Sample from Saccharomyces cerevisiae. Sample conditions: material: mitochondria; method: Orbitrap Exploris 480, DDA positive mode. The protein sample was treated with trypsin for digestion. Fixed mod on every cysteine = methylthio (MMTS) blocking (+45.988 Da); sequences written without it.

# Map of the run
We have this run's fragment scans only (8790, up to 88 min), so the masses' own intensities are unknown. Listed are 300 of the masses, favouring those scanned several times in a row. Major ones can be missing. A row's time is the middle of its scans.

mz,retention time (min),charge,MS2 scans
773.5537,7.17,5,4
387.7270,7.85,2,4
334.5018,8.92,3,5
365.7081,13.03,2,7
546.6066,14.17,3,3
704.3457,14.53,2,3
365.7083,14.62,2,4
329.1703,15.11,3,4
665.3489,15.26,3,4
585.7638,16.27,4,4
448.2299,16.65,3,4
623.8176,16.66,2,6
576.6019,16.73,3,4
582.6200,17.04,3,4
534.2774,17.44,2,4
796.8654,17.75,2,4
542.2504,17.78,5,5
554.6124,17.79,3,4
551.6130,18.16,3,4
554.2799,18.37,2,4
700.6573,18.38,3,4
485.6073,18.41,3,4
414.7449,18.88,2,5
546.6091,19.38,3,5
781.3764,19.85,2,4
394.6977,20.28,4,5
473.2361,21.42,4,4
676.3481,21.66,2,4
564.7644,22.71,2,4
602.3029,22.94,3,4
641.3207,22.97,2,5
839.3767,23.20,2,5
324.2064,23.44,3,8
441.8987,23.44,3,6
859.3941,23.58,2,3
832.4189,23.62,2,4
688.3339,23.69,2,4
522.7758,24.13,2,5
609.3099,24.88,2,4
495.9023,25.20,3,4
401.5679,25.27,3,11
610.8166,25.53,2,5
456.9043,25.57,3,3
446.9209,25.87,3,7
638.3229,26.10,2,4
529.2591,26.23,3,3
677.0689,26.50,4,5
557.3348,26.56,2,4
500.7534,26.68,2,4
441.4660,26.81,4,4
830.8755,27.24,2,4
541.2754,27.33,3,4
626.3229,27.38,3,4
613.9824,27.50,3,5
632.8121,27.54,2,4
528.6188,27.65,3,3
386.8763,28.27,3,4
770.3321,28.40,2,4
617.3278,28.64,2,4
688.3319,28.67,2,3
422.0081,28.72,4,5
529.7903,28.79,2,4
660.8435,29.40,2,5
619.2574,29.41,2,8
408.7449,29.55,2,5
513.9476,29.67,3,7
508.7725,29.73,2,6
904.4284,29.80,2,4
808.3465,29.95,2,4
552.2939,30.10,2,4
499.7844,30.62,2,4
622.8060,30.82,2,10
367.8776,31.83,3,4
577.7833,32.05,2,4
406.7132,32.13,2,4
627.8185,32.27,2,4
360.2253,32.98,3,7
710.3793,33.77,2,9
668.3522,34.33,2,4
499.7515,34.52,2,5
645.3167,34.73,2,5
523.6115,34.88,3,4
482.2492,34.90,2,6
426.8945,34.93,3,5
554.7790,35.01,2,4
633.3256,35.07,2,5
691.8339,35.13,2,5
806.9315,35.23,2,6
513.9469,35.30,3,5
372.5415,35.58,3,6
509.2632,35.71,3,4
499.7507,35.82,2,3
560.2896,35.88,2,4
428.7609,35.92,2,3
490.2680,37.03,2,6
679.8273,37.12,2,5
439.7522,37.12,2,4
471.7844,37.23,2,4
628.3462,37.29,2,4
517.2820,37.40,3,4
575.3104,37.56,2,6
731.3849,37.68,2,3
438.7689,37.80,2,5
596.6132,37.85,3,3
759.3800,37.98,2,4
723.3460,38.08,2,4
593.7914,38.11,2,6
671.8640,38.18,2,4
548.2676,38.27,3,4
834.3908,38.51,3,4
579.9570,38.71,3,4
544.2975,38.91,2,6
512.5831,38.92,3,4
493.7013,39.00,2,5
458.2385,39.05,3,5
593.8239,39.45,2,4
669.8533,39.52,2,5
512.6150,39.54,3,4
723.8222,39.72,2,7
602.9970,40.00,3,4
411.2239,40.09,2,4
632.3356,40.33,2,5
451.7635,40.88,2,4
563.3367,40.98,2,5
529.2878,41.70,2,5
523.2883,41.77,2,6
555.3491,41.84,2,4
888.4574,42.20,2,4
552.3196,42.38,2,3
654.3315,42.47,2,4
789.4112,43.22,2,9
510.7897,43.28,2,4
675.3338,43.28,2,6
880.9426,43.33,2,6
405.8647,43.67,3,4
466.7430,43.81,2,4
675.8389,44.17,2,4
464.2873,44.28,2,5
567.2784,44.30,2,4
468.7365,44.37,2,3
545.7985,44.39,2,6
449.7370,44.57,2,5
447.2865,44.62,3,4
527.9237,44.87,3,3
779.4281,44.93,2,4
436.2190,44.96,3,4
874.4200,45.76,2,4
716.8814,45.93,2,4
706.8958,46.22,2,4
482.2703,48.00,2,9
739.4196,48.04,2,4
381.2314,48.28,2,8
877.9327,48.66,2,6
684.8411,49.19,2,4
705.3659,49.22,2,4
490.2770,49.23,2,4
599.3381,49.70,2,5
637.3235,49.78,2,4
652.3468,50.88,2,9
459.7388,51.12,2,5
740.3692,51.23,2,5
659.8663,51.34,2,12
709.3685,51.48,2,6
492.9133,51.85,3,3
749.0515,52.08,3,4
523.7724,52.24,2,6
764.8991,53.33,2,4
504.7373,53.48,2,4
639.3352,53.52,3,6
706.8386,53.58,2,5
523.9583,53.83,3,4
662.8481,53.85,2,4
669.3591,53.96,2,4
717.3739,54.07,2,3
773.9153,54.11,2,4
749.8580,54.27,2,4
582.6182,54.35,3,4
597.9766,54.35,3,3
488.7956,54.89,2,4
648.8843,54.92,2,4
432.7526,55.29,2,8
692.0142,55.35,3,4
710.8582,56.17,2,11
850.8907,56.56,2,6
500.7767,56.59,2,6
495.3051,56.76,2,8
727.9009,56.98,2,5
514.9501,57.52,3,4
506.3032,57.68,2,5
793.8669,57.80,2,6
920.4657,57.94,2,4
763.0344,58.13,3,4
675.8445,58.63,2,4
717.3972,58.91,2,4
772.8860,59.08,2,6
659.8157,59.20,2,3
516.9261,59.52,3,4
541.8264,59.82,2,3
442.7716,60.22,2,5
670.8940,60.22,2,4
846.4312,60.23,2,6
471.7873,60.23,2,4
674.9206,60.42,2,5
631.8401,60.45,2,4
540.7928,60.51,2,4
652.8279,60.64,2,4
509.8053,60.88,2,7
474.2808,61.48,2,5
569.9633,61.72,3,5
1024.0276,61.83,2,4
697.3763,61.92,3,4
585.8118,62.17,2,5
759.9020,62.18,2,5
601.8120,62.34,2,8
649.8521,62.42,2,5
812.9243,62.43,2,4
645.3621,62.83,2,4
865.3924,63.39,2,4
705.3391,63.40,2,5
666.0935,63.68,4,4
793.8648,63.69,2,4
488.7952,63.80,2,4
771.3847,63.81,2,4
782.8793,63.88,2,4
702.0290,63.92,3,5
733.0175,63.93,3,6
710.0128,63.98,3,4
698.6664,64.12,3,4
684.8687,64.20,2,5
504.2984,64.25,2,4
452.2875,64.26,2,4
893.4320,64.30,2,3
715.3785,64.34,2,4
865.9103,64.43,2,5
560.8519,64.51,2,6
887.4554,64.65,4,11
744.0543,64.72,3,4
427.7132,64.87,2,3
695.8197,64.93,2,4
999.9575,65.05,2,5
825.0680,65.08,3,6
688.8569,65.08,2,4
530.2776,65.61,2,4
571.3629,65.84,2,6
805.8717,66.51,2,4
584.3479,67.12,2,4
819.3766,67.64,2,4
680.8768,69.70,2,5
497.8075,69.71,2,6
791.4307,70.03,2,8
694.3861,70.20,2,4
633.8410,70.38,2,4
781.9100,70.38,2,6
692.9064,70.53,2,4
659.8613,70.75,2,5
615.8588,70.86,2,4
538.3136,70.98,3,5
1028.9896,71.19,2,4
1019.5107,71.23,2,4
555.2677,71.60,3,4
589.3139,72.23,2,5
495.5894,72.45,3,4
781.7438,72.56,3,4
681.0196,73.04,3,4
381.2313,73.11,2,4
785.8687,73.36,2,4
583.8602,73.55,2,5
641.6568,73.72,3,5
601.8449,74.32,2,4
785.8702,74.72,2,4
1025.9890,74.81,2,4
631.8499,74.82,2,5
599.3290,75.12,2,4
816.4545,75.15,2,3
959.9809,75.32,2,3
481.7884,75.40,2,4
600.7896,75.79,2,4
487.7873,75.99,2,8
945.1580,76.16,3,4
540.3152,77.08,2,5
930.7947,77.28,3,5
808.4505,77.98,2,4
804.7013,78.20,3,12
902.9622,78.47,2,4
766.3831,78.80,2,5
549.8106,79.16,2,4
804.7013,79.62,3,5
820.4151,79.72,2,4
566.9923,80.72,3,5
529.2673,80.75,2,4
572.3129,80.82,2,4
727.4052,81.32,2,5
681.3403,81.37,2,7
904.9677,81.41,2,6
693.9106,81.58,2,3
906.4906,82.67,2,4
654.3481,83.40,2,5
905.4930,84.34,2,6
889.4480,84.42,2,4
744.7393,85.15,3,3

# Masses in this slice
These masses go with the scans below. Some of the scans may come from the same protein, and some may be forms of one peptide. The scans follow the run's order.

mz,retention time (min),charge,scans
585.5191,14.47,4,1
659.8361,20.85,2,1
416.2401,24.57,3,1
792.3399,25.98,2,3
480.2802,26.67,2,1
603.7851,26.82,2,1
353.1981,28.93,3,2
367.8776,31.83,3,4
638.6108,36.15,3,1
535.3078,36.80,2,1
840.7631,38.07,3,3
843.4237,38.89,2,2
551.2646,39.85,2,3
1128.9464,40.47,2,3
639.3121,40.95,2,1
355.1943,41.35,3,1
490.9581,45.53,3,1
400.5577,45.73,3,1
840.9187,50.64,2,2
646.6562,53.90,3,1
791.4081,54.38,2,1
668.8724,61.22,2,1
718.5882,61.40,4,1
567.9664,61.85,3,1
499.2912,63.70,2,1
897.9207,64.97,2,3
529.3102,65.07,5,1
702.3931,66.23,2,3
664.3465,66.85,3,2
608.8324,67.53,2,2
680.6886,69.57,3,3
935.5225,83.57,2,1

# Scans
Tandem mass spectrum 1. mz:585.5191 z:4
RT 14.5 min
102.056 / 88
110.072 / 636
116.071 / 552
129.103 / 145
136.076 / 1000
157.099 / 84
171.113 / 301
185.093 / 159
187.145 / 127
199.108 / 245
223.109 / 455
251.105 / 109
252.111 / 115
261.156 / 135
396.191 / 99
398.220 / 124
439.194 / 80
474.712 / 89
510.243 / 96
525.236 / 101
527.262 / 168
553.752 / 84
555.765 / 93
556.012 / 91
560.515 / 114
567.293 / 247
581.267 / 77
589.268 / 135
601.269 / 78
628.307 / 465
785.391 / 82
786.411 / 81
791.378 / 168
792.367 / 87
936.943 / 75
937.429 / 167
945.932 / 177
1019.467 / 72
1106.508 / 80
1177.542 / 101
Best match: TPSYSTSSHTIASGGNYTEHNK [high, 99%]
Source protein: Vacuolar zinc transporter COT1 (COT1, P32798)
Fragment annotation:
y2: 261.156
y3: 398.220
y4: 527.262
y5: 628.307
y6: 791.378
y6 2+: 396.191
y9: 1019.467
y10: 1106.508
y10 2+: 553.752
y11: 1177.542
y11 2+: 589.268
y14 3+: 510.243
y18 2+: 945.932
b2: 199.108
b9 2+: 474.712
b10 2+: 525.236
y1-H2O: 129.103
y18-H2O 2+: 936.943
y18-NH3 2+: 937.429
a2: 171.113
precursor-NH3 4+: 581.267
int(PS-CO): 157.099
int(PS): 185.093
int(SY-CO): 223.109
int(SY): 251.105
int(HN): 252.111
E immonium: 102.056
H immonium: 110.072
Y immonium: 136.076

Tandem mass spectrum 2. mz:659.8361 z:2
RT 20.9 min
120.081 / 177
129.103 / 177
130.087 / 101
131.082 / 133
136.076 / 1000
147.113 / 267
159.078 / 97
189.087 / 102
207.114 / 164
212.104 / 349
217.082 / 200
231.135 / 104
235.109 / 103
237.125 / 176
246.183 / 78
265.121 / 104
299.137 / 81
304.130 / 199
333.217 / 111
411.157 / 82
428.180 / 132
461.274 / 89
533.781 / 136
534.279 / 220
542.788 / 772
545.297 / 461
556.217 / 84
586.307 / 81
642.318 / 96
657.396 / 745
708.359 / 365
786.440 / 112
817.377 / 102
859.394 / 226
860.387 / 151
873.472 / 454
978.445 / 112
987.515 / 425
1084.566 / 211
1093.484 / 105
Best match: FSPNSEPVNTVK [high, 99%]
Source protein: Mitochondrial chaperone TCM62 (TCM62, P38228)
Fragment annotation:
y1: 147.113
y2: 246.183
y4: 461.274
y6: 657.396
y7: 786.440
y8: 873.472
y9: 987.515
y10: 1084.566
y10 2+: 542.788
y11 2+: 586.307
b2: 235.109
y1-H2O: 129.103
y1-NH3: 130.087
y10-H2O 2+: 533.781
y10-NH3 2+: 534.279
a2: 207.114
int(SE-CO): 189.087
int(PN): 212.104
int(SE): 217.082
int(SPN): 299.137
int(PNSE): 428.180
F immonium: 120.081

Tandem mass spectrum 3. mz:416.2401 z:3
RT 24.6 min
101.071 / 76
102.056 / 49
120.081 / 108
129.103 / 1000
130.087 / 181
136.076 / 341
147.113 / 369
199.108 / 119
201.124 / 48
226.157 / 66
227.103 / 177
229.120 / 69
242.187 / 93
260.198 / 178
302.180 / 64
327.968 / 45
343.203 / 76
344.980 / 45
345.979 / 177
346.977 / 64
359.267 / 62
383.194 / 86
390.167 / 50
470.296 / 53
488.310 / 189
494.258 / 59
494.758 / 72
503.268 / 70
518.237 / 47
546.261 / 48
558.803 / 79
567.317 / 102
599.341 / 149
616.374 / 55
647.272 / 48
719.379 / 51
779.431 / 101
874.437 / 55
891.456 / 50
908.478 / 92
Best match: LKPEYQEVIK [high, 99%]
Source protein: Squalene synthase ERG9 (ERG9, P29704)
Fragment annotation:
y1: 147.113
y2: 260.198
y3: 359.267
y4: 488.310
y5: 616.374
y6: 779.431
y7: 908.478
y8 2+: 503.268
y9 2+: 567.317
b2: 242.187
b8 2+: 494.258
y1-H2O: 129.103
y1-NH3: 130.087
y4-H2O: 470.296
y5-NH3: 599.341
y7-NH3: 891.456
y8-NH3 2+: 494.758
y9-NH3 2+: 558.803
int(PE-CO): 199.108
int(EV-CO): 201.124
int(KP): 226.157
int(PE): 227.103
int(EV): 229.120
int(PEY): 390.167
int(PEYQE): 647.272
Q immonium: 101.071
E immonium: 102.056
Y immonium: 136.076

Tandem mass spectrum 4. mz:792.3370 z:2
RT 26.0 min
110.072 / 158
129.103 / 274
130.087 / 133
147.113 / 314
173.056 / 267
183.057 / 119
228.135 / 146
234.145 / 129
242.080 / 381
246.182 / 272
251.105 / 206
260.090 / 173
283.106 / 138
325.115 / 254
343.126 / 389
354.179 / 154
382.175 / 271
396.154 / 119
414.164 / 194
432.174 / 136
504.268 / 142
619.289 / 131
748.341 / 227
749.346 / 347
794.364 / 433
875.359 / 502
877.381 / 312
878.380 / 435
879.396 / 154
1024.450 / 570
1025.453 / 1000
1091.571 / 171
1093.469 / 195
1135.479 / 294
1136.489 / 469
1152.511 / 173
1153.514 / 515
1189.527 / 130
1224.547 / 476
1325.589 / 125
Best match: DGSTAQFEEDEEVK [high, 99%]
Source protein: Endoplasmic reticulum membrane protein complex subunit 10 (EMC10, Q12025)
Fragment annotation:
y1: 147.113
y2: 246.182
y4: 504.268
y6: 748.341
y7: 877.381
y8: 1024.450
y9: 1152.511
b2: 173.056
b3: 260.090
b5: 432.174
y1-H2O: 129.103
y1-NH3: 130.087
y9-NH3: 1135.479
b3-H2O: 242.080
b4-H2O: 343.126
b5-H2O: 414.164

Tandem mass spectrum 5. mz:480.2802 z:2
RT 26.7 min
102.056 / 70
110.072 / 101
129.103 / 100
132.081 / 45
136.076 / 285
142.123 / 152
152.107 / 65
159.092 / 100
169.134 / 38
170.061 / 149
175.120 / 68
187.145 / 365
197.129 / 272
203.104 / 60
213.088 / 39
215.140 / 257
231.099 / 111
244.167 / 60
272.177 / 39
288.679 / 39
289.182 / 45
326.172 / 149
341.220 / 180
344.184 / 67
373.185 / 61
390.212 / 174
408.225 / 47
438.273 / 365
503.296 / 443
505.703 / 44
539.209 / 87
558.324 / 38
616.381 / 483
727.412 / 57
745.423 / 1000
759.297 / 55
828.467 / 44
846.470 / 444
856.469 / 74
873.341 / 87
Best match: LTEIINTR [high, 99%]
Source protein: Glycerol-3-phosphate dehydrogenase [NAD(+)] 1 (GPD1, Q00055)
Fragment annotation:
y1: 175.120
y3: 390.212
y4: 503.296
y5: 616.381
y6: 745.423
y7: 846.470
b2: 215.140
b3: 344.184
y3-NH3: 373.185
y6-H2O: 727.412
y7-H2O: 828.467
b2-H2O: 197.129
b3-H2O: 326.172
a2: 187.145
int(TE-CO): 203.104
int(TE-H2O): 213.088
int(TE): 231.099
int(IIN): 341.220
E immonium: 102.056

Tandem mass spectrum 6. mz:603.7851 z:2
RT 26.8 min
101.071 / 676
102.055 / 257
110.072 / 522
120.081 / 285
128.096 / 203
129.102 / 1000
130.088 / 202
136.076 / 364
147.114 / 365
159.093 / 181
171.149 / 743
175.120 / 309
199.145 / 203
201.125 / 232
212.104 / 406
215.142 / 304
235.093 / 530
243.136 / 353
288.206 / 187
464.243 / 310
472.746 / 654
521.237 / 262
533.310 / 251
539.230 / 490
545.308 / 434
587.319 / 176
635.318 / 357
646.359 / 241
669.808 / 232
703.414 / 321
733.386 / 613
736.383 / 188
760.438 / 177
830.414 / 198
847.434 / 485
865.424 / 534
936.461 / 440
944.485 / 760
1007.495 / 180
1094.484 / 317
Best match: LCPNSTGAELR [high, 99%]
Source protein: 26S proteasome regulatory subunit 7 homolog (RPT1, P33299)
Fragment annotation:
y1: 175.120
y2: 288.206
y5: 545.308
y6: 646.359
y7: 733.386
y8: 847.434
y9: 944.485
y9 2+: 472.746
y8-NH3: 830.414
a2: 235.093
E immonium: 102.055

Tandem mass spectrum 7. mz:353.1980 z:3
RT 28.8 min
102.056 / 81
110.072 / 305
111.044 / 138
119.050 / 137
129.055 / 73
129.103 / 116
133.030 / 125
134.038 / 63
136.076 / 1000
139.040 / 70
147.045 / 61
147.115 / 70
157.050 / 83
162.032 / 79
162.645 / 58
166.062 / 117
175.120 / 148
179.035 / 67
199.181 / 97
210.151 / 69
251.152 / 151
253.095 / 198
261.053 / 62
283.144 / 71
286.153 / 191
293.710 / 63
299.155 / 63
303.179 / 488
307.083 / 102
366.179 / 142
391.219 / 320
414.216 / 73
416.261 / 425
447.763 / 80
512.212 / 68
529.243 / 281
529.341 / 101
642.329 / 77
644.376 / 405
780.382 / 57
Best match: YLHDILQR [high, 99%]
Source protein: Small ribosomal subunit protein mS35 (RSM24, Q03976)
Fragment annotation:
y1: 175.120
y2: 303.179
y3: 416.261
y5: 644.376
y6 2+: 391.219
y7 2+: 447.763
b3: 414.216
b4: 529.243
b5: 642.329
y2-NH3: 286.153
int(LH): 251.152
int(HD): 253.095
int(LHD): 366.179
H immonium: 110.072
Y immonium: 136.076

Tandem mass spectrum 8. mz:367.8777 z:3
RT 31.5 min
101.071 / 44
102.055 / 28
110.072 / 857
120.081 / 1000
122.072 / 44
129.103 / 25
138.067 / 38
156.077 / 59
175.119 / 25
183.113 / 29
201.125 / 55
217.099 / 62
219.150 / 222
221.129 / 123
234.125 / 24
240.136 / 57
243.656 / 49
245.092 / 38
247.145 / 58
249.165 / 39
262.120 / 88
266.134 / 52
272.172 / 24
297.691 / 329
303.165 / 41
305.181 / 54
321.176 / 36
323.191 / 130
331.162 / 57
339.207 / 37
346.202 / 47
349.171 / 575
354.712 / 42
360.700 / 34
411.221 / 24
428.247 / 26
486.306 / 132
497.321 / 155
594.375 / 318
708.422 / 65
Best match: FVFNPPKPR [high, 99%]
Source protein: Cytochrome c1, heme protein, mitochondrial (CYT1, P07143)
Fragment annotation:
y1: 175.119
y2: 272.172
y4: 497.321
y4 2+: 249.165
y5: 594.375
y5 2+: 297.691
y6: 708.422
y6 2+: 354.712
y7 2+: 428.247
b2: 247.145
y6-NH3 2+: 346.202
a2: 219.150
int(FN-CO): 234.125
int(FN): 262.120
F immonium: 120.081

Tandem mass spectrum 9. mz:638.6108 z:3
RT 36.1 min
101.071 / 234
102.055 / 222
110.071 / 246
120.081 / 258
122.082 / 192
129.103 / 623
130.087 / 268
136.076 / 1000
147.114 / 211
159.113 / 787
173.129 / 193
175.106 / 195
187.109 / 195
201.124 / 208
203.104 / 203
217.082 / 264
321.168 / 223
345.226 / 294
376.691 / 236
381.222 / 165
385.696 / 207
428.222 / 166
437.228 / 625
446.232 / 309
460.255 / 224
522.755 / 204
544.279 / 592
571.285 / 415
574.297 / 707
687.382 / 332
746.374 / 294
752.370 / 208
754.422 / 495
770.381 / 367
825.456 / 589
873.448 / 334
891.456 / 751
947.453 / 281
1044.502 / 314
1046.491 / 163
Best match: SKNEMYDDDELNDLGR [fairly high, 90%]
Source protein: Na(+)/H(+) antiporter (NHA1, Q99271)
Fragment annotation:
y3: 345.226
y4: 460.255
y5: 574.297
y6: 687.382
E immonium: 102.055
Y immonium: 136.076

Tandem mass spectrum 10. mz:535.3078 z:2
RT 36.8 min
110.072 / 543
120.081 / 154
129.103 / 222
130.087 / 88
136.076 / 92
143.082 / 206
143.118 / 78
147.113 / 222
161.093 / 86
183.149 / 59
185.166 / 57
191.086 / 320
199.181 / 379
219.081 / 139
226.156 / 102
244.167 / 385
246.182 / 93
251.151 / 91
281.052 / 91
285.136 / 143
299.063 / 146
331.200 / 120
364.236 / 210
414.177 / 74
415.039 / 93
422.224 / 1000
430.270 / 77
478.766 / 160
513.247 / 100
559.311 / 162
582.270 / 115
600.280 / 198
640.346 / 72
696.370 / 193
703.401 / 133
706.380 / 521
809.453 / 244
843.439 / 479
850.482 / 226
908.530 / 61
Best match: LISDHFLPK [high, 98%]
Source protein: Sulfite reductase [NADPH] subunit beta (MET5, P47169)
Fragment annotation:
y1: 147.113
y2: 244.167
y7: 843.439
y7 2+: 422.224
y8 2+: 478.766
y1-H2O: 129.103
y1-NH3: 130.087
y2-H2O: 226.156
a2: 199.181
int(HF): 285.136
int(DHFL): 513.247
H immonium: 110.072
F immonium: 120.081

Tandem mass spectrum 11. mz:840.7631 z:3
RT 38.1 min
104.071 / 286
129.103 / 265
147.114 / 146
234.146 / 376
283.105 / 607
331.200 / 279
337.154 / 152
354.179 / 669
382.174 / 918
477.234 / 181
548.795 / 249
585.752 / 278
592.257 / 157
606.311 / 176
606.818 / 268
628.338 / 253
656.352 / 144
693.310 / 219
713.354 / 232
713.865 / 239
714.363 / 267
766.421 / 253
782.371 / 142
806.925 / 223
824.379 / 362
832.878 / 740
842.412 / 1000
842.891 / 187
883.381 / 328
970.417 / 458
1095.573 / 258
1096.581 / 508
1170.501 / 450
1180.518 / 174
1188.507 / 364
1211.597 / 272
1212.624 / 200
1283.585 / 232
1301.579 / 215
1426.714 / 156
Best match: not identified

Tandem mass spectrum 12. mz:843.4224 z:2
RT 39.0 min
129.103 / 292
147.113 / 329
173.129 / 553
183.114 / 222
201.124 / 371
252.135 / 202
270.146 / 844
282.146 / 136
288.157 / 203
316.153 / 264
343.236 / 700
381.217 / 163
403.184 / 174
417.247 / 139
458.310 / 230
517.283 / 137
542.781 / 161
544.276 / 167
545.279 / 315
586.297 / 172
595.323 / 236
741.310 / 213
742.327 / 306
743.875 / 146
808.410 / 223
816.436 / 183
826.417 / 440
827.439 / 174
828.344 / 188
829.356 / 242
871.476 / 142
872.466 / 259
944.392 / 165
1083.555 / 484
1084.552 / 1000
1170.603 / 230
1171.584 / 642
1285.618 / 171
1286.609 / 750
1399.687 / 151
Best match: LSSLDSPDYLHDPVK [high, 99%]
Source protein: D-lactate dehydrogenase [cytochrome] 1, mitochondrial (DLD1, P32891)
Fragment annotation:
y1: 147.113
y3: 343.236
y5: 595.323
y7: 871.476
y9: 1083.555
y11: 1285.618
b2: 201.124
b3: 288.157
y1-H2O: 129.103
b2-H2O: 183.114
b3-H2O: 270.146
a2: 173.129
int(SLD): 316.153
int(SSLD): 403.184

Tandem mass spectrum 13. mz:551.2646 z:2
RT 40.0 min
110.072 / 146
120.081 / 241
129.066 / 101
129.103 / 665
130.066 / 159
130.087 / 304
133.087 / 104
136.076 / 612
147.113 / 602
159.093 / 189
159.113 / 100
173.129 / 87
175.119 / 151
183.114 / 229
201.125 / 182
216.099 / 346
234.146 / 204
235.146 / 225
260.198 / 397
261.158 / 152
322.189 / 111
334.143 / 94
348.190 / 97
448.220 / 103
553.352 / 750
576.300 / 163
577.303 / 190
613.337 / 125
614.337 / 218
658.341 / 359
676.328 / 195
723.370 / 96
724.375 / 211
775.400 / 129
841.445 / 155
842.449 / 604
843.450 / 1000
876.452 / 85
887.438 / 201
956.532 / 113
Best match: TNYFDLNSK [high, 99%]
Source protein: Uncharacterized ABC transporter ATP-binding protein YDR061W (YDR061W, Q12298)
Fragment annotation:
y1: 147.113
y2: 234.146
y3: 348.190
y5: 576.300
y6: 723.370
b2: 216.099
y1-H2O: 129.103
y1-NH3: 130.087
F immonium: 120.081
Y immonium: 136.076

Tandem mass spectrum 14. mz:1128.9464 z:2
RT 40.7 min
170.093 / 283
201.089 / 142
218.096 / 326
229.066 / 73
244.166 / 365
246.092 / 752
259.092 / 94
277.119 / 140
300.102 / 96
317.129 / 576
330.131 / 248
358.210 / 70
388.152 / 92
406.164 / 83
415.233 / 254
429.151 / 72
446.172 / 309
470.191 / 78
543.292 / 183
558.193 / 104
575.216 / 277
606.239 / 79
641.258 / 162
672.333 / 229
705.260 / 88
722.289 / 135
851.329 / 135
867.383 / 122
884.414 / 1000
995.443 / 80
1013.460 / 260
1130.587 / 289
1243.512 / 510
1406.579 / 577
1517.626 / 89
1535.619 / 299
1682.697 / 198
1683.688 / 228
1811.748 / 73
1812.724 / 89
Best match: NMAEEFEYDDEPDEQGNPK [high, 99%]
Source protein: Cytochrome c1, heme protein, mitochondrial (CYT1, P07143)
Fragment annotation:
y2: 244.166
y3: 358.210
y4: 415.233
y5: 543.292
y6: 672.333
y8: 884.414
y9: 1013.460
y11: 1243.512
y12: 1406.579
y13: 1535.619
y14: 1682.697
y15: 1811.748
b2: 246.092
b3: 317.129
b4: 446.172
b5: 575.216
b6: 722.289
b7: 851.329
y8-NH3: 867.383
y9-H2O: 995.443
b2-NH3: 229.066
b3-NH3: 300.102
b4-NH3: 429.151
b5-NH3: 558.193
b6-NH3: 705.260
a2: 218.096
int(AE): 201.089
int(EE): 259.092
int(EF): 277.119
int(AEE): 330.131
int(EEF-H2O): 388.152
int(EEF): 406.164
int(PDEQ): 470.191
int(PDEQGN): 641.258
y14 M+1: 1683.688

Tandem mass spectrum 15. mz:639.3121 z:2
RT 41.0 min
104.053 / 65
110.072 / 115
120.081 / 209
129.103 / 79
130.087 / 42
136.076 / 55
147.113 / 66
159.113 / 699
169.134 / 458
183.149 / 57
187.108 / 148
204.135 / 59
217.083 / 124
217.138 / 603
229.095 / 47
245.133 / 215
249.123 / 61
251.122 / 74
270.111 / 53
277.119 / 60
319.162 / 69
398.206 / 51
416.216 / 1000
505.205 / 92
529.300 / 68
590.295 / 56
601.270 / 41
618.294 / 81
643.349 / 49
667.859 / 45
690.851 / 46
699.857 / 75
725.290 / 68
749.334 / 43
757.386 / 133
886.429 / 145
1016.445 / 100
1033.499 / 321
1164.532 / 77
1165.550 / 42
Best match: IMFENNIPGDK [high, 99%]
Source protein: Small ribosomal subunit protein bS21m (MRP21, P38175)
Fragment annotation:
y1: 147.113
y3: 319.162
y4: 416.216
y5: 529.300
y6: 643.349
y7: 757.386
y8: 886.429
y9: 1033.499
y10: 1164.532
b2: 245.133
b6: 749.334
y1-H2O: 129.103
y1-NH3: 130.087
y4-H2O: 398.206
a2: 217.138
int(NN): 229.095
int(FE-CO): 249.123
int(PGD): 270.111
int(FE): 277.119
int(FENN): 505.205
M immonium: 104.053
F immonium: 120.081

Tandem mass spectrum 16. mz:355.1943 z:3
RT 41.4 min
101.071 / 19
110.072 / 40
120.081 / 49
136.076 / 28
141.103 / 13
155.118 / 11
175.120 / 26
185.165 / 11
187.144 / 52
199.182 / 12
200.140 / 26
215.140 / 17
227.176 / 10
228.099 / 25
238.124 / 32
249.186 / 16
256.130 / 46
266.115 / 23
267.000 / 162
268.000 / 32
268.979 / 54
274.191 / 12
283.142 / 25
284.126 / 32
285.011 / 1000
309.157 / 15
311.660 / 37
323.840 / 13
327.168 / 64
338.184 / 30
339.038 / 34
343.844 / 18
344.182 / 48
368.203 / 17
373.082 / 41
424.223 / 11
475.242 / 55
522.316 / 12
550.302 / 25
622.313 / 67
Best match: unknown

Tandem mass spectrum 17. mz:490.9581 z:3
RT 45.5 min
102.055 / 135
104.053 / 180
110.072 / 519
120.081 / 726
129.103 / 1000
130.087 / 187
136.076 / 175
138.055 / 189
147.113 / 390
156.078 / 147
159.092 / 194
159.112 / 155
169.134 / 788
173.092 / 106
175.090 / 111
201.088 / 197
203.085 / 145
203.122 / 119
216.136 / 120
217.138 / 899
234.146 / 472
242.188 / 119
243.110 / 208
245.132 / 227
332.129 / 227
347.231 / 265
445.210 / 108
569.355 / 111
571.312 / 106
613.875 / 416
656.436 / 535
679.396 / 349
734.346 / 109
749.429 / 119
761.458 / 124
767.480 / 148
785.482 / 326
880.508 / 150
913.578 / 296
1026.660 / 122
Best match: IMAELKEPLVLSK [high, 99%]
Source protein: Small ribosomal subunit protein uS15m (MRPS28, P21771)
Fragment annotation:
y1: 147.113
y2: 234.146
y3: 347.231
y6: 656.436
y7: 785.482
y8: 913.578
y9: 1026.660
y11 2+: 613.875
y12 2+: 679.396
b2: 245.132
b4: 445.210
y1-H2O: 129.103
y1-NH3: 130.087
y2-H2O: 216.136
y10-H2O 2+: 569.355
a2: 217.138
int(AE-CO): 173.092
int(MA-CO): 175.090
int(AE): 201.088
int(MA): 203.085
int(LK): 242.188
int(MAE): 332.129
E immonium: 102.055
M immonium: 104.053

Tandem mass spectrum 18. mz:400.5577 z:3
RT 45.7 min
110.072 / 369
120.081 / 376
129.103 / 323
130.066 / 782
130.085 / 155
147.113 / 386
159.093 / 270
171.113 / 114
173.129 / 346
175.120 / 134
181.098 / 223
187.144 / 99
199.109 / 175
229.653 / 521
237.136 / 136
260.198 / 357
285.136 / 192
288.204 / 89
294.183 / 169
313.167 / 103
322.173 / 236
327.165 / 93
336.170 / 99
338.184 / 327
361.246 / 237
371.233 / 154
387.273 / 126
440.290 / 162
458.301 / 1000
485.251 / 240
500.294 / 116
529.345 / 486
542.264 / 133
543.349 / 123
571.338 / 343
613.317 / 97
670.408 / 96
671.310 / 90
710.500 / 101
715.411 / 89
Best match: TVHFWAPTLK [high, 99%]
Source protein: Mitochondrial pyruvate carrier 3 (MPC3, P53311) (or a close relative)
Fragment annotation:
y1: 147.113
y2: 260.198
y3: 361.246
y4: 458.301
y4 2+: 229.653
y6: 715.411
b3: 338.184
b4: 485.251
b5 2+: 336.170
y1-H2O: 129.103
y1-NH3: 130.085
y4-H2O: 440.290
b5-H2O 2+: 327.165
a2: 173.129
int(PT-CO): 171.113
int(PT-H2O): 181.098
int(PT): 199.109
int(VH): 237.136
int(HF): 285.136
H immonium: 110.072
F immonium: 120.081
W immonium: 159.093

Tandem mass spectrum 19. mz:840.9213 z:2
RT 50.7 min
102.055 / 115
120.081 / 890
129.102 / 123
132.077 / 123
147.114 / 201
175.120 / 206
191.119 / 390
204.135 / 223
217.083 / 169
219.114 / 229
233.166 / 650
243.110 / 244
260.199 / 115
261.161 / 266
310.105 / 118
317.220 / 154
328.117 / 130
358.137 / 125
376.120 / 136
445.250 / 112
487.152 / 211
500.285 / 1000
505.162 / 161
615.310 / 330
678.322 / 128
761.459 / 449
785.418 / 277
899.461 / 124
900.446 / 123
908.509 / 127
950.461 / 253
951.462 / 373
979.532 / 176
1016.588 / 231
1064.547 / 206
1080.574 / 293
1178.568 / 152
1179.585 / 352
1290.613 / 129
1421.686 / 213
Best match: FINQDINDQDFALK [fairly high, 90%]
Source protein: tRNA N6-adenosine threonylcarbamoyltransferase, mitochondrial (QRI7, P43122)
Fragment annotation:
y1: 147.114
y2: 260.199
y8: 950.461
y10: 1178.568
b2: 261.161
y1-H2O: 129.102
a2: 233.166
int(NQD): 358.137
F immonium: 120.081

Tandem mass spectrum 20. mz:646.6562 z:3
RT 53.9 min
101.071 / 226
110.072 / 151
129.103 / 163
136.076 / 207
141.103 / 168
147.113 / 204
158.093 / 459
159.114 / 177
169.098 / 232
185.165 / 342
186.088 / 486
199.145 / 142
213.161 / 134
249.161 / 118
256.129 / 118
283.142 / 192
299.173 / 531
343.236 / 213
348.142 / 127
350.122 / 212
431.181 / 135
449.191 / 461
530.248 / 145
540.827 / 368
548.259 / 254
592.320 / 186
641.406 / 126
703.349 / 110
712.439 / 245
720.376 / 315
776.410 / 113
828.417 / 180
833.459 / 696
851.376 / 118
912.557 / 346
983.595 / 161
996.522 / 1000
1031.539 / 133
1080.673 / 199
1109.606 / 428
Best match: PGQPDANNIHLIDFGMAK [low, 55%]
Source protein: Casein kinase I homolog 1 (YCK1, P23291), if the peptide is right
Fragment annotation:
y1: 147.113
y9: 1031.539
y15 2+: 828.417
b3: 283.142
y1-H2O: 129.103
Q immonium: 101.071
H immonium: 110.072

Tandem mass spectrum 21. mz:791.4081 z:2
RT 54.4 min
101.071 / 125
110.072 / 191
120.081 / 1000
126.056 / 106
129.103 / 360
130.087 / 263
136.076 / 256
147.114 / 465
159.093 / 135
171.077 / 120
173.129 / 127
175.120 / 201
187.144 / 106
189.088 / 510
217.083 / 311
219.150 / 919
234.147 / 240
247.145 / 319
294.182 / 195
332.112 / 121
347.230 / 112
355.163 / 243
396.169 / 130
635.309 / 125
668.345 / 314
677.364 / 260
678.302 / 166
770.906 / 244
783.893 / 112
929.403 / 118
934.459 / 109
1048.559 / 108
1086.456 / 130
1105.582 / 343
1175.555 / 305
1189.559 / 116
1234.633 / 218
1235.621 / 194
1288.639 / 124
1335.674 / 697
Best match: FVTEGSWRPDLFK [high, 99%]
Source protein: Peroxisomal 2,4-dienoyl-CoA reductase SPS19 [(3E)-enoyl-CoA-producing] (SPS19, P32573)
Fragment annotation:
y1: 147.114
y2: 294.182
y8: 1048.559
y9: 1105.582
y10: 1234.633
y11: 1335.674
y11 2+: 668.345
b2: 247.145
b10: 1175.555
b11: 1288.639
y1-H2O: 129.103
y1-NH3: 130.087
a2: 219.150
F immonium: 120.081
W immonium: 159.093

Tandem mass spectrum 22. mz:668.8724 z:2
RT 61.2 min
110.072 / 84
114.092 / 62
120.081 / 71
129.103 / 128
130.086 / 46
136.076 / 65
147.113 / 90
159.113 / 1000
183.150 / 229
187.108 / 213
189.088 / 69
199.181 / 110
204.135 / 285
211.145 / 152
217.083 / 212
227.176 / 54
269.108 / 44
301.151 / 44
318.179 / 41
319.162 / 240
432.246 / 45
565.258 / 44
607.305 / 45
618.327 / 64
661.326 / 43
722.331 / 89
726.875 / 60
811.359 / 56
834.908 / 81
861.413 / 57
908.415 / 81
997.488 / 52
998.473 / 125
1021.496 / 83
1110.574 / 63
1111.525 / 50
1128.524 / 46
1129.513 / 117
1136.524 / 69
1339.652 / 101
Best match: LIELDGLSVSYK [low, 55%]
Source protein: Uncharacterized ABC transporter ATP-binding protein YDR061W (YDR061W, Q12298), if the peptide is right
Fragment annotation:
y1: 147.113
y10: 1110.574
b2: 227.176
y1-H2O: 129.103
y1-NH3: 130.086
a2: 199.181
Y immonium: 136.076

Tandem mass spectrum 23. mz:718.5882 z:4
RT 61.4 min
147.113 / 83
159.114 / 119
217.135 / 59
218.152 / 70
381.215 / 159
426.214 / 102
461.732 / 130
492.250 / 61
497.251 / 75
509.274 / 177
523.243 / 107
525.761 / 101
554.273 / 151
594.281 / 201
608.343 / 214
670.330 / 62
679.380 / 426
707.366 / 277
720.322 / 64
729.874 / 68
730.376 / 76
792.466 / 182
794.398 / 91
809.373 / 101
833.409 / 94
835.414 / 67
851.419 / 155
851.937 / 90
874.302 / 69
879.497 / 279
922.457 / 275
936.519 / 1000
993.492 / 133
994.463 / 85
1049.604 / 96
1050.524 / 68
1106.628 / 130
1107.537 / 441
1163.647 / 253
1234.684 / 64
Best match: ICHDNNMPVVPFSGGTSLEGHFLPTR [low, 60%]
Source protein: D-lactate dehydrogenase [cytochrome] 1, mitochondrial (DLD1, P32891), if the peptide is right
Fragment annotation:
y14 2+: 729.874
y16 2+: 851.937
b7: 874.302
y15-H2O 2+: 794.398
y14 2+ M+1: 730.376
Another precursor seems to contribute: AGHWAAISGAAGGLGSLAVQYAK, charge 3, m/z 719.38; its peaks: y1 147.113, y2 218.152, y3 381.215, y4 509.274, b5 523.243, b6 594.281, y5 608.343, y6 679.380, b7 707.366, y7 792.466, b9 851.419, y8 879.497, b10 922.457, y9 936.519, b11 993.492, y10 1049.604, y11 1106.628, b13 1107.537, y12 1163.647, y13 1234.684

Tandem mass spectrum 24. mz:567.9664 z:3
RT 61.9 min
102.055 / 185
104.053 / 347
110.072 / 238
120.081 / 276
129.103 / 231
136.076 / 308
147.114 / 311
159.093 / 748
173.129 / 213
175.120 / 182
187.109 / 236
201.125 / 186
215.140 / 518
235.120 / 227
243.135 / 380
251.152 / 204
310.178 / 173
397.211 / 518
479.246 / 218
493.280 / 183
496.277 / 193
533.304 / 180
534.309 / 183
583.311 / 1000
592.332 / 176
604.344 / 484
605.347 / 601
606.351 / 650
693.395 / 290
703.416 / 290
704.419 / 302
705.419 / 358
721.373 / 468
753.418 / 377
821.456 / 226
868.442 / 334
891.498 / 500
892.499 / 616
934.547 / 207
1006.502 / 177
Best match: MPHLIELDGLSVSYK [high, 99%]
Source protein: Uncharacterized ABC transporter ATP-binding protein YDR061W (YDR061W, Q12298)
Fragment annotation:
y1: 147.114
y2: 310.178
y3: 397.211
y4: 496.277
y5: 583.311
y7: 753.418
y8: 868.442
b4: 479.246
b5: 592.332
b6: 721.373
b9: 1006.502
y1-H2O: 129.103
int(HLIE): 493.280
int(PHLIEL): 703.416
E immonium: 102.055
M immonium: 104.053
H immonium: 110.072
Y immonium: 136.076

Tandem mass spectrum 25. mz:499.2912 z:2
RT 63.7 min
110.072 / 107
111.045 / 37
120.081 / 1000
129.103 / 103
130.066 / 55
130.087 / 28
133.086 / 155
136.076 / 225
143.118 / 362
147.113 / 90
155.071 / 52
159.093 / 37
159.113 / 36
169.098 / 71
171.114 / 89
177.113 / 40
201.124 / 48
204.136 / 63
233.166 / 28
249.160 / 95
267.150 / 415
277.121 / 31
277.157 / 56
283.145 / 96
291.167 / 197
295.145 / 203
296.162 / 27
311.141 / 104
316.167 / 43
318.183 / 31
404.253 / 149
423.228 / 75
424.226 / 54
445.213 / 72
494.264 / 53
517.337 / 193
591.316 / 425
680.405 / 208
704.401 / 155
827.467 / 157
Best match: GLFYIISGK [high, 99%]
Source protein: Lysophospholipase NTE1 (NTE1, Q04958)
Fragment annotation:
y1: 147.113
y2: 204.136
y3: 291.167
y4: 404.253
y5: 517.337
y6: 680.405
y7: 827.467
b2: 171.114
b3: 318.183
y1-H2O: 129.103
y1-NH3: 130.087
a2: 143.118
int(IS): 201.124
int(YI-CO): 249.160
int(YI): 277.157
int(FY-CO): 283.145
int(FY): 311.141
int(LFY): 424.226
F immonium: 120.081
Y immonium: 136.076
Another precursor seems to contribute: FFIPAFEK, charge 2, m/z 499.77; its peaks: b2 295.145, y3 423.228, y4 494.264, y5 591.316, y6 704.401

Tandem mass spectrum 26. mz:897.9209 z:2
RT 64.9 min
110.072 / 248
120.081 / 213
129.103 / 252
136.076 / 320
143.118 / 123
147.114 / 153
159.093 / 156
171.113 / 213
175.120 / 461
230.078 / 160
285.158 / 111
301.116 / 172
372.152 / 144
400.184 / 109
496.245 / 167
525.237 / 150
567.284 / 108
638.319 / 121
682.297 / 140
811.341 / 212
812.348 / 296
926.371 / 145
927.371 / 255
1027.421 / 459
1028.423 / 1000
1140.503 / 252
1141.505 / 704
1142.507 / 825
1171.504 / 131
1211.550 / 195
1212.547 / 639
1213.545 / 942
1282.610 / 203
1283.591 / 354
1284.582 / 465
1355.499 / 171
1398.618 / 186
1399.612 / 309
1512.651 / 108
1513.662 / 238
Best match: LGLNDAAITDEFNMDR [high, 99%]
Source protein: Small ribosomal subunit protein uS15m (MRPS28, P21771)
Fragment annotation:
y1: 175.120
y5: 682.297
y6: 811.341
y7: 926.371
y8: 1027.421
y9: 1140.503
y10: 1211.550
b2: 171.113
b5-NH3: 496.245
b6-NH3: 567.284
b7-NH3: 638.319
a2: 143.118
int(GLN): 285.158
int(NDA): 301.116
int(NDAA): 372.152
int(GLND): 400.184
F immonium: 120.081

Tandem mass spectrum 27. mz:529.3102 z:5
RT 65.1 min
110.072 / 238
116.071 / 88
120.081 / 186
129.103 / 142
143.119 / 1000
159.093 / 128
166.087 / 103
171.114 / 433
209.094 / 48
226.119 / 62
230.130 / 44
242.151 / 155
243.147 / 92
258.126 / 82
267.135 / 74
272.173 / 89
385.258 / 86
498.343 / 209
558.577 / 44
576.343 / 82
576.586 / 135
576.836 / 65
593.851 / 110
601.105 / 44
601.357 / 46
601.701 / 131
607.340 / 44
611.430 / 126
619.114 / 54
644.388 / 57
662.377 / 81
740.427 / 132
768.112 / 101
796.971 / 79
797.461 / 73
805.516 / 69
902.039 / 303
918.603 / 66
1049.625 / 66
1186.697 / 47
Best match: GLAVAWNKPLIGVHHMLGHLLIPR [high, 99%]
Source protein: tRNA N6-adenosine threonylcarbamoyltransferase, mitochondrial (QRI7, P43122)
Fragment annotation:
y2: 272.173
y3: 385.258
y4: 498.343
y5: 611.430
y7: 805.516
y8: 918.603
y9: 1049.625
y10: 1186.697
y10 2+: 593.851
y11 2+: 662.377
y13 2+: 740.427
y14 2+: 796.971
y16 2+: 902.039
y16 3+: 601.701
y17 3+: 644.388
y20 3+: 768.112
b2: 171.114
b3: 242.151
b15 2+: 797.461
a2: 143.119
int(AW-CO): 230.130
int(NK): 243.147
int(AW): 258.126
H immonium: 110.072
W immonium: 159.093

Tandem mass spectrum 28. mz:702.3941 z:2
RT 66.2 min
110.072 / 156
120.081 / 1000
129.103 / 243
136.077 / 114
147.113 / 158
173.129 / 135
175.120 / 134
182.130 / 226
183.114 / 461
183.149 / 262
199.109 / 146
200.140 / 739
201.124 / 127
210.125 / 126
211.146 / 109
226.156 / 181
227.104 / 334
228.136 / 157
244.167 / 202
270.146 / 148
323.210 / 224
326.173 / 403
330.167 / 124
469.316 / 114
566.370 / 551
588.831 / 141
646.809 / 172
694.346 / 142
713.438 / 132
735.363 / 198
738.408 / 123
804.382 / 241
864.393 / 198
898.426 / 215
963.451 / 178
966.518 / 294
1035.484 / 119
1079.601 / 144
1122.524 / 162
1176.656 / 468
Best match: QVPLDLSYDIIK [fairly high, 90%]
Source protein: Probable alcohol acetyltransferase (IMO32, P53219)
Fragment annotation:
y1: 147.113
y6: 738.408
y8: 966.518
y9: 1079.601
y10: 1176.656
y10 2+: 588.831
b2: 228.136
y1-H2O: 129.103
b2-H2O: 210.125
a2: 200.140
int(PLD): 326.173
Y immonium: 136.077

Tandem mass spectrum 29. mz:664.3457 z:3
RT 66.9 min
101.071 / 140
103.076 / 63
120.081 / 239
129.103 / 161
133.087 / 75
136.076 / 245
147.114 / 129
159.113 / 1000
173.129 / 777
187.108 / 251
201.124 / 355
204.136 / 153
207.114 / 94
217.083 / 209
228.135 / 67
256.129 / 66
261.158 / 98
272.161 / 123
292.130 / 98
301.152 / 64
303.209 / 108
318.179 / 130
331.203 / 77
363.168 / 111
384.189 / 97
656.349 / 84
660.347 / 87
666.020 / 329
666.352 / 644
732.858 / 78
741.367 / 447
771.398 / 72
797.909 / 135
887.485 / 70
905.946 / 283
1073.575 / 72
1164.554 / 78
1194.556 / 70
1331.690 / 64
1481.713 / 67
Best match: SIAYQVQESVFDHIINK [fairly high, 90%]
Source protein: tRNA N6-adenosine threonylcarbamoyltransferase, mitochondrial (QRI7, P43122)
Fragment annotation:
y1: 147.114
y2: 261.158
b2: 201.124
b3: 272.161
y1-H2O: 129.103
y11-H2O 2+: 656.349
a2: 173.129
int(AYQ): 363.168
Q immonium: 101.071
F immonium: 120.081
Y immonium: 136.076

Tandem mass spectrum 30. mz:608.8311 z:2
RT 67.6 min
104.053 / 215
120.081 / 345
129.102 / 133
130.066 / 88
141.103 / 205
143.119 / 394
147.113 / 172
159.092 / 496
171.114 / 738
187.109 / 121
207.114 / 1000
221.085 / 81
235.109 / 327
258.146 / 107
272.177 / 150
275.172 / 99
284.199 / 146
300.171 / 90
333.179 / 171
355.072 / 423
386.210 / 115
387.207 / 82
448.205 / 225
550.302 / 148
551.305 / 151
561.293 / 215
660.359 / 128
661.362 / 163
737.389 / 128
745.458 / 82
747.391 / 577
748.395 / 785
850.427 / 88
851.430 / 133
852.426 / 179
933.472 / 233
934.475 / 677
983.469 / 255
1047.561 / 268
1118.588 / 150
Best match: VALWSVLDADK [high, 99%]
Source protein: D-lactate dehydrogenase [cytochrome] 1, mitochondrial (DLD1, P32891)
Fragment annotation:
y1: 147.113
y3: 333.179
y4: 448.205
y5: 561.293
y6: 660.359
y7: 747.391
y8: 933.472
b2: 171.114
b3: 284.199
y1-H2O: 129.102
a2: 143.119
int(LWS): 387.207
W immonium: 159.092

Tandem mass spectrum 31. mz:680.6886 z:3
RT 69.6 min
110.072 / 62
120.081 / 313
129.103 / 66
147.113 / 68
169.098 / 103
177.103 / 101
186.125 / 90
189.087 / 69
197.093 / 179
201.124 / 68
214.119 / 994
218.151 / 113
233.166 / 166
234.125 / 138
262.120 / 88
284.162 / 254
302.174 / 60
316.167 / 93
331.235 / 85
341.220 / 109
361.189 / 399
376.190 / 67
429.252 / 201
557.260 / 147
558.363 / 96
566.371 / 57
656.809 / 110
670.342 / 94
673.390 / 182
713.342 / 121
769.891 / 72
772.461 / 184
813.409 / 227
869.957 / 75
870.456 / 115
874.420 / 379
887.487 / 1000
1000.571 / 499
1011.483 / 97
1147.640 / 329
Best match: STLLSLLTAEHPQSWNSR [high, 99%]
Source protein: Uncharacterized ABC transporter ATP-binding protein YDR061W (YDR061W, Q12298)
Fragment annotation:
y3: 376.190
y7: 874.420
y8: 1011.483
y11 2+: 656.809
y12 2+: 713.342
y13 2+: 769.891
y14 2+: 813.409
y15 2+: 869.957
b2: 189.087
b3: 302.174
b3-H2O: 284.162
H immonium: 110.072
y15 2+ M+1: 870.456
Another precursor seems to contribute: VNFIDVDNLIAK, charge 2, m/z 680.88; its peaks: y1 147.113, b2 214.119, y2 218.151, y3 331.235, b3 361.189, y5 558.363, y6 673.390, y7 772.461, y8 887.487, y9 1000.571, y10 1147.640

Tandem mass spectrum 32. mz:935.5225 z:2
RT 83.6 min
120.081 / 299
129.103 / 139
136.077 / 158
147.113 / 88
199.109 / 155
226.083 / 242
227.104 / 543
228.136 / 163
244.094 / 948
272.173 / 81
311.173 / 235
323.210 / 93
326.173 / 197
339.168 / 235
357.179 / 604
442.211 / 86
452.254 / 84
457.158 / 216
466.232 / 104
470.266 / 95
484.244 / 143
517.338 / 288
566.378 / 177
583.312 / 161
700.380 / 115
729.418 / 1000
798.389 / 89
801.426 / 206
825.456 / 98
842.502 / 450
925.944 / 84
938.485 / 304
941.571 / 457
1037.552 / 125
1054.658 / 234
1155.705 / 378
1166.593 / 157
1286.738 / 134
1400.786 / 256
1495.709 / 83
Best match: ENIINMTIVLPDGTIVK [high, 99%]
Source protein: D-lactate dehydrogenase [cytochrome] 1, mitochondrial (DLD1, P32891)
Fragment annotation:
y1: 147.113
y5: 517.338
y7: 729.418
y8: 842.502
y9: 941.571
y10: 1054.658
y11: 1155.705
y12: 1286.738
y13: 1400.786
b2: 244.094
b3: 357.179
b4: 470.266
y1-H2O: 129.103
b2-H2O: 226.083
b3-H2O: 339.168
b4-H2O: 452.254
b7-H2O: 798.389
int(NI): 228.136
int(LPD): 326.173
int(PDGTI): 484.244
int(PDGTIV): 583.312

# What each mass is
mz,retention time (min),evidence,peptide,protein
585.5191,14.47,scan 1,TPSYSTSSHTIASGGNYTEHNK,COT1
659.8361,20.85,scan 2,FSPNSEPVNTVK,TCM62
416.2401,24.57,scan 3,LKPEYQEVIK,ERG9
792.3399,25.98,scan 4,DGSTAQFEEDEEVK,EMC10
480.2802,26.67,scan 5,LTEIINTR,GPD1
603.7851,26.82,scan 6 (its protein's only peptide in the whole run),LCPNSTGAELR,RPT1 (rests on one peptide)
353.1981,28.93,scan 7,YLHDILQR,RSM24
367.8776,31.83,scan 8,FVFNPPKPR,CYT1
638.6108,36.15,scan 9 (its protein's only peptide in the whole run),SKNEMYDDDELNDLGR,NHA1 (rests on one peptide)
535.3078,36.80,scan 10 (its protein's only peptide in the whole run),LISDHFLPK,MET5 (rests on one peptide)
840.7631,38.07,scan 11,unassigned,-
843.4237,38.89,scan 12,LSSLDSPDYLHDPVK,DLD1
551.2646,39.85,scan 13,TNYFDLNSK,YDR061W
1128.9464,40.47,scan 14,NMAEEFEYDDEPDEQGNPK,CYT1
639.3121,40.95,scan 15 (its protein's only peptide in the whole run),IMFENNIPGDK,MRP21 (rests on one peptide)
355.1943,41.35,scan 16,unassigned,-
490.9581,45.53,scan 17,IMAELKEPLVLSK,MRPS28
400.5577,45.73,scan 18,TVHFWAPTLK,MPC3 (or a close relative)
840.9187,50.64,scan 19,FINQDINDQDFALK,QRI7
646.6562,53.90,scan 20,PGQPDANNIHLIDFGMAK (uncertain),"YCK1, if the peptide is right"
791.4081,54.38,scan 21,FVTEGSWRPDLFK,SPS19
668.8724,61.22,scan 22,LIELDGLSVSYK (uncertain),"YDR061W, if the peptide is right"
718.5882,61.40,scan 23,ICHDNNMPVVPFSGGTSLEGHFLPTR (uncertain),"DLD1, if the peptide is right"
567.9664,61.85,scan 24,MPHLIELDGLSVSYK,YDR061W
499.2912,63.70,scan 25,GLFYIISGK,NTE1
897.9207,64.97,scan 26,LGLNDAAITDEFNMDR,MRPS28
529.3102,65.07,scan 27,GLAVAWNKPLIGVHHMLGHLLIPR,QRI7
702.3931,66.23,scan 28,QVPLDLSYDIIK,IMO32
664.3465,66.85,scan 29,SIAYQVQESVFDHIINK,QRI7
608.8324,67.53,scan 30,VALWSVLDADK,DLD1
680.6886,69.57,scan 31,STLLSLLTAEHPQSWNSR,YDR061W
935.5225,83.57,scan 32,ENIINMTIVLPDGTIVK,DLD1

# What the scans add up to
- Scans 8 and 14: 2 peptides of Cytochrome c1, heme protein, mitochondrial (CYT1, P07143). These scans cover residues 127-145 and 300-308 of its 309 residues.
- Scans 12, 30 and 32: 3 peptides of D-lactate dehydrogenase [cytochrome] 1, mitochondrial (DLD1, P32891). These scans cover residues 92-106, 273-289 and 438-448 of its 587 residues. Scan 23 may belong here too.
- Scans 13, 24 and 31: 3 peptides of Uncharacterized ABC transporter ATP-binding protein YDR061W (YDR061W, Q12298). These scans cover residues 303-317, 346-363 and 376-384 of its 539 residues. Scan 22 may belong here too.
- Scans 17 and 26: 2 peptides of Small ribosomal subunit protein uS15m (MRPS28, P21771). These scans cover residues 79-91 and 234-249 of its 286 residues.
- Scans 19, 27 and 29: 3 peptides of tRNA N6-adenosine threonylcarbamoyltransferase, mitochondrial (QRI7, P43122). These scans cover residues 131-154, 223-236 and 286-302 of its 407 residues.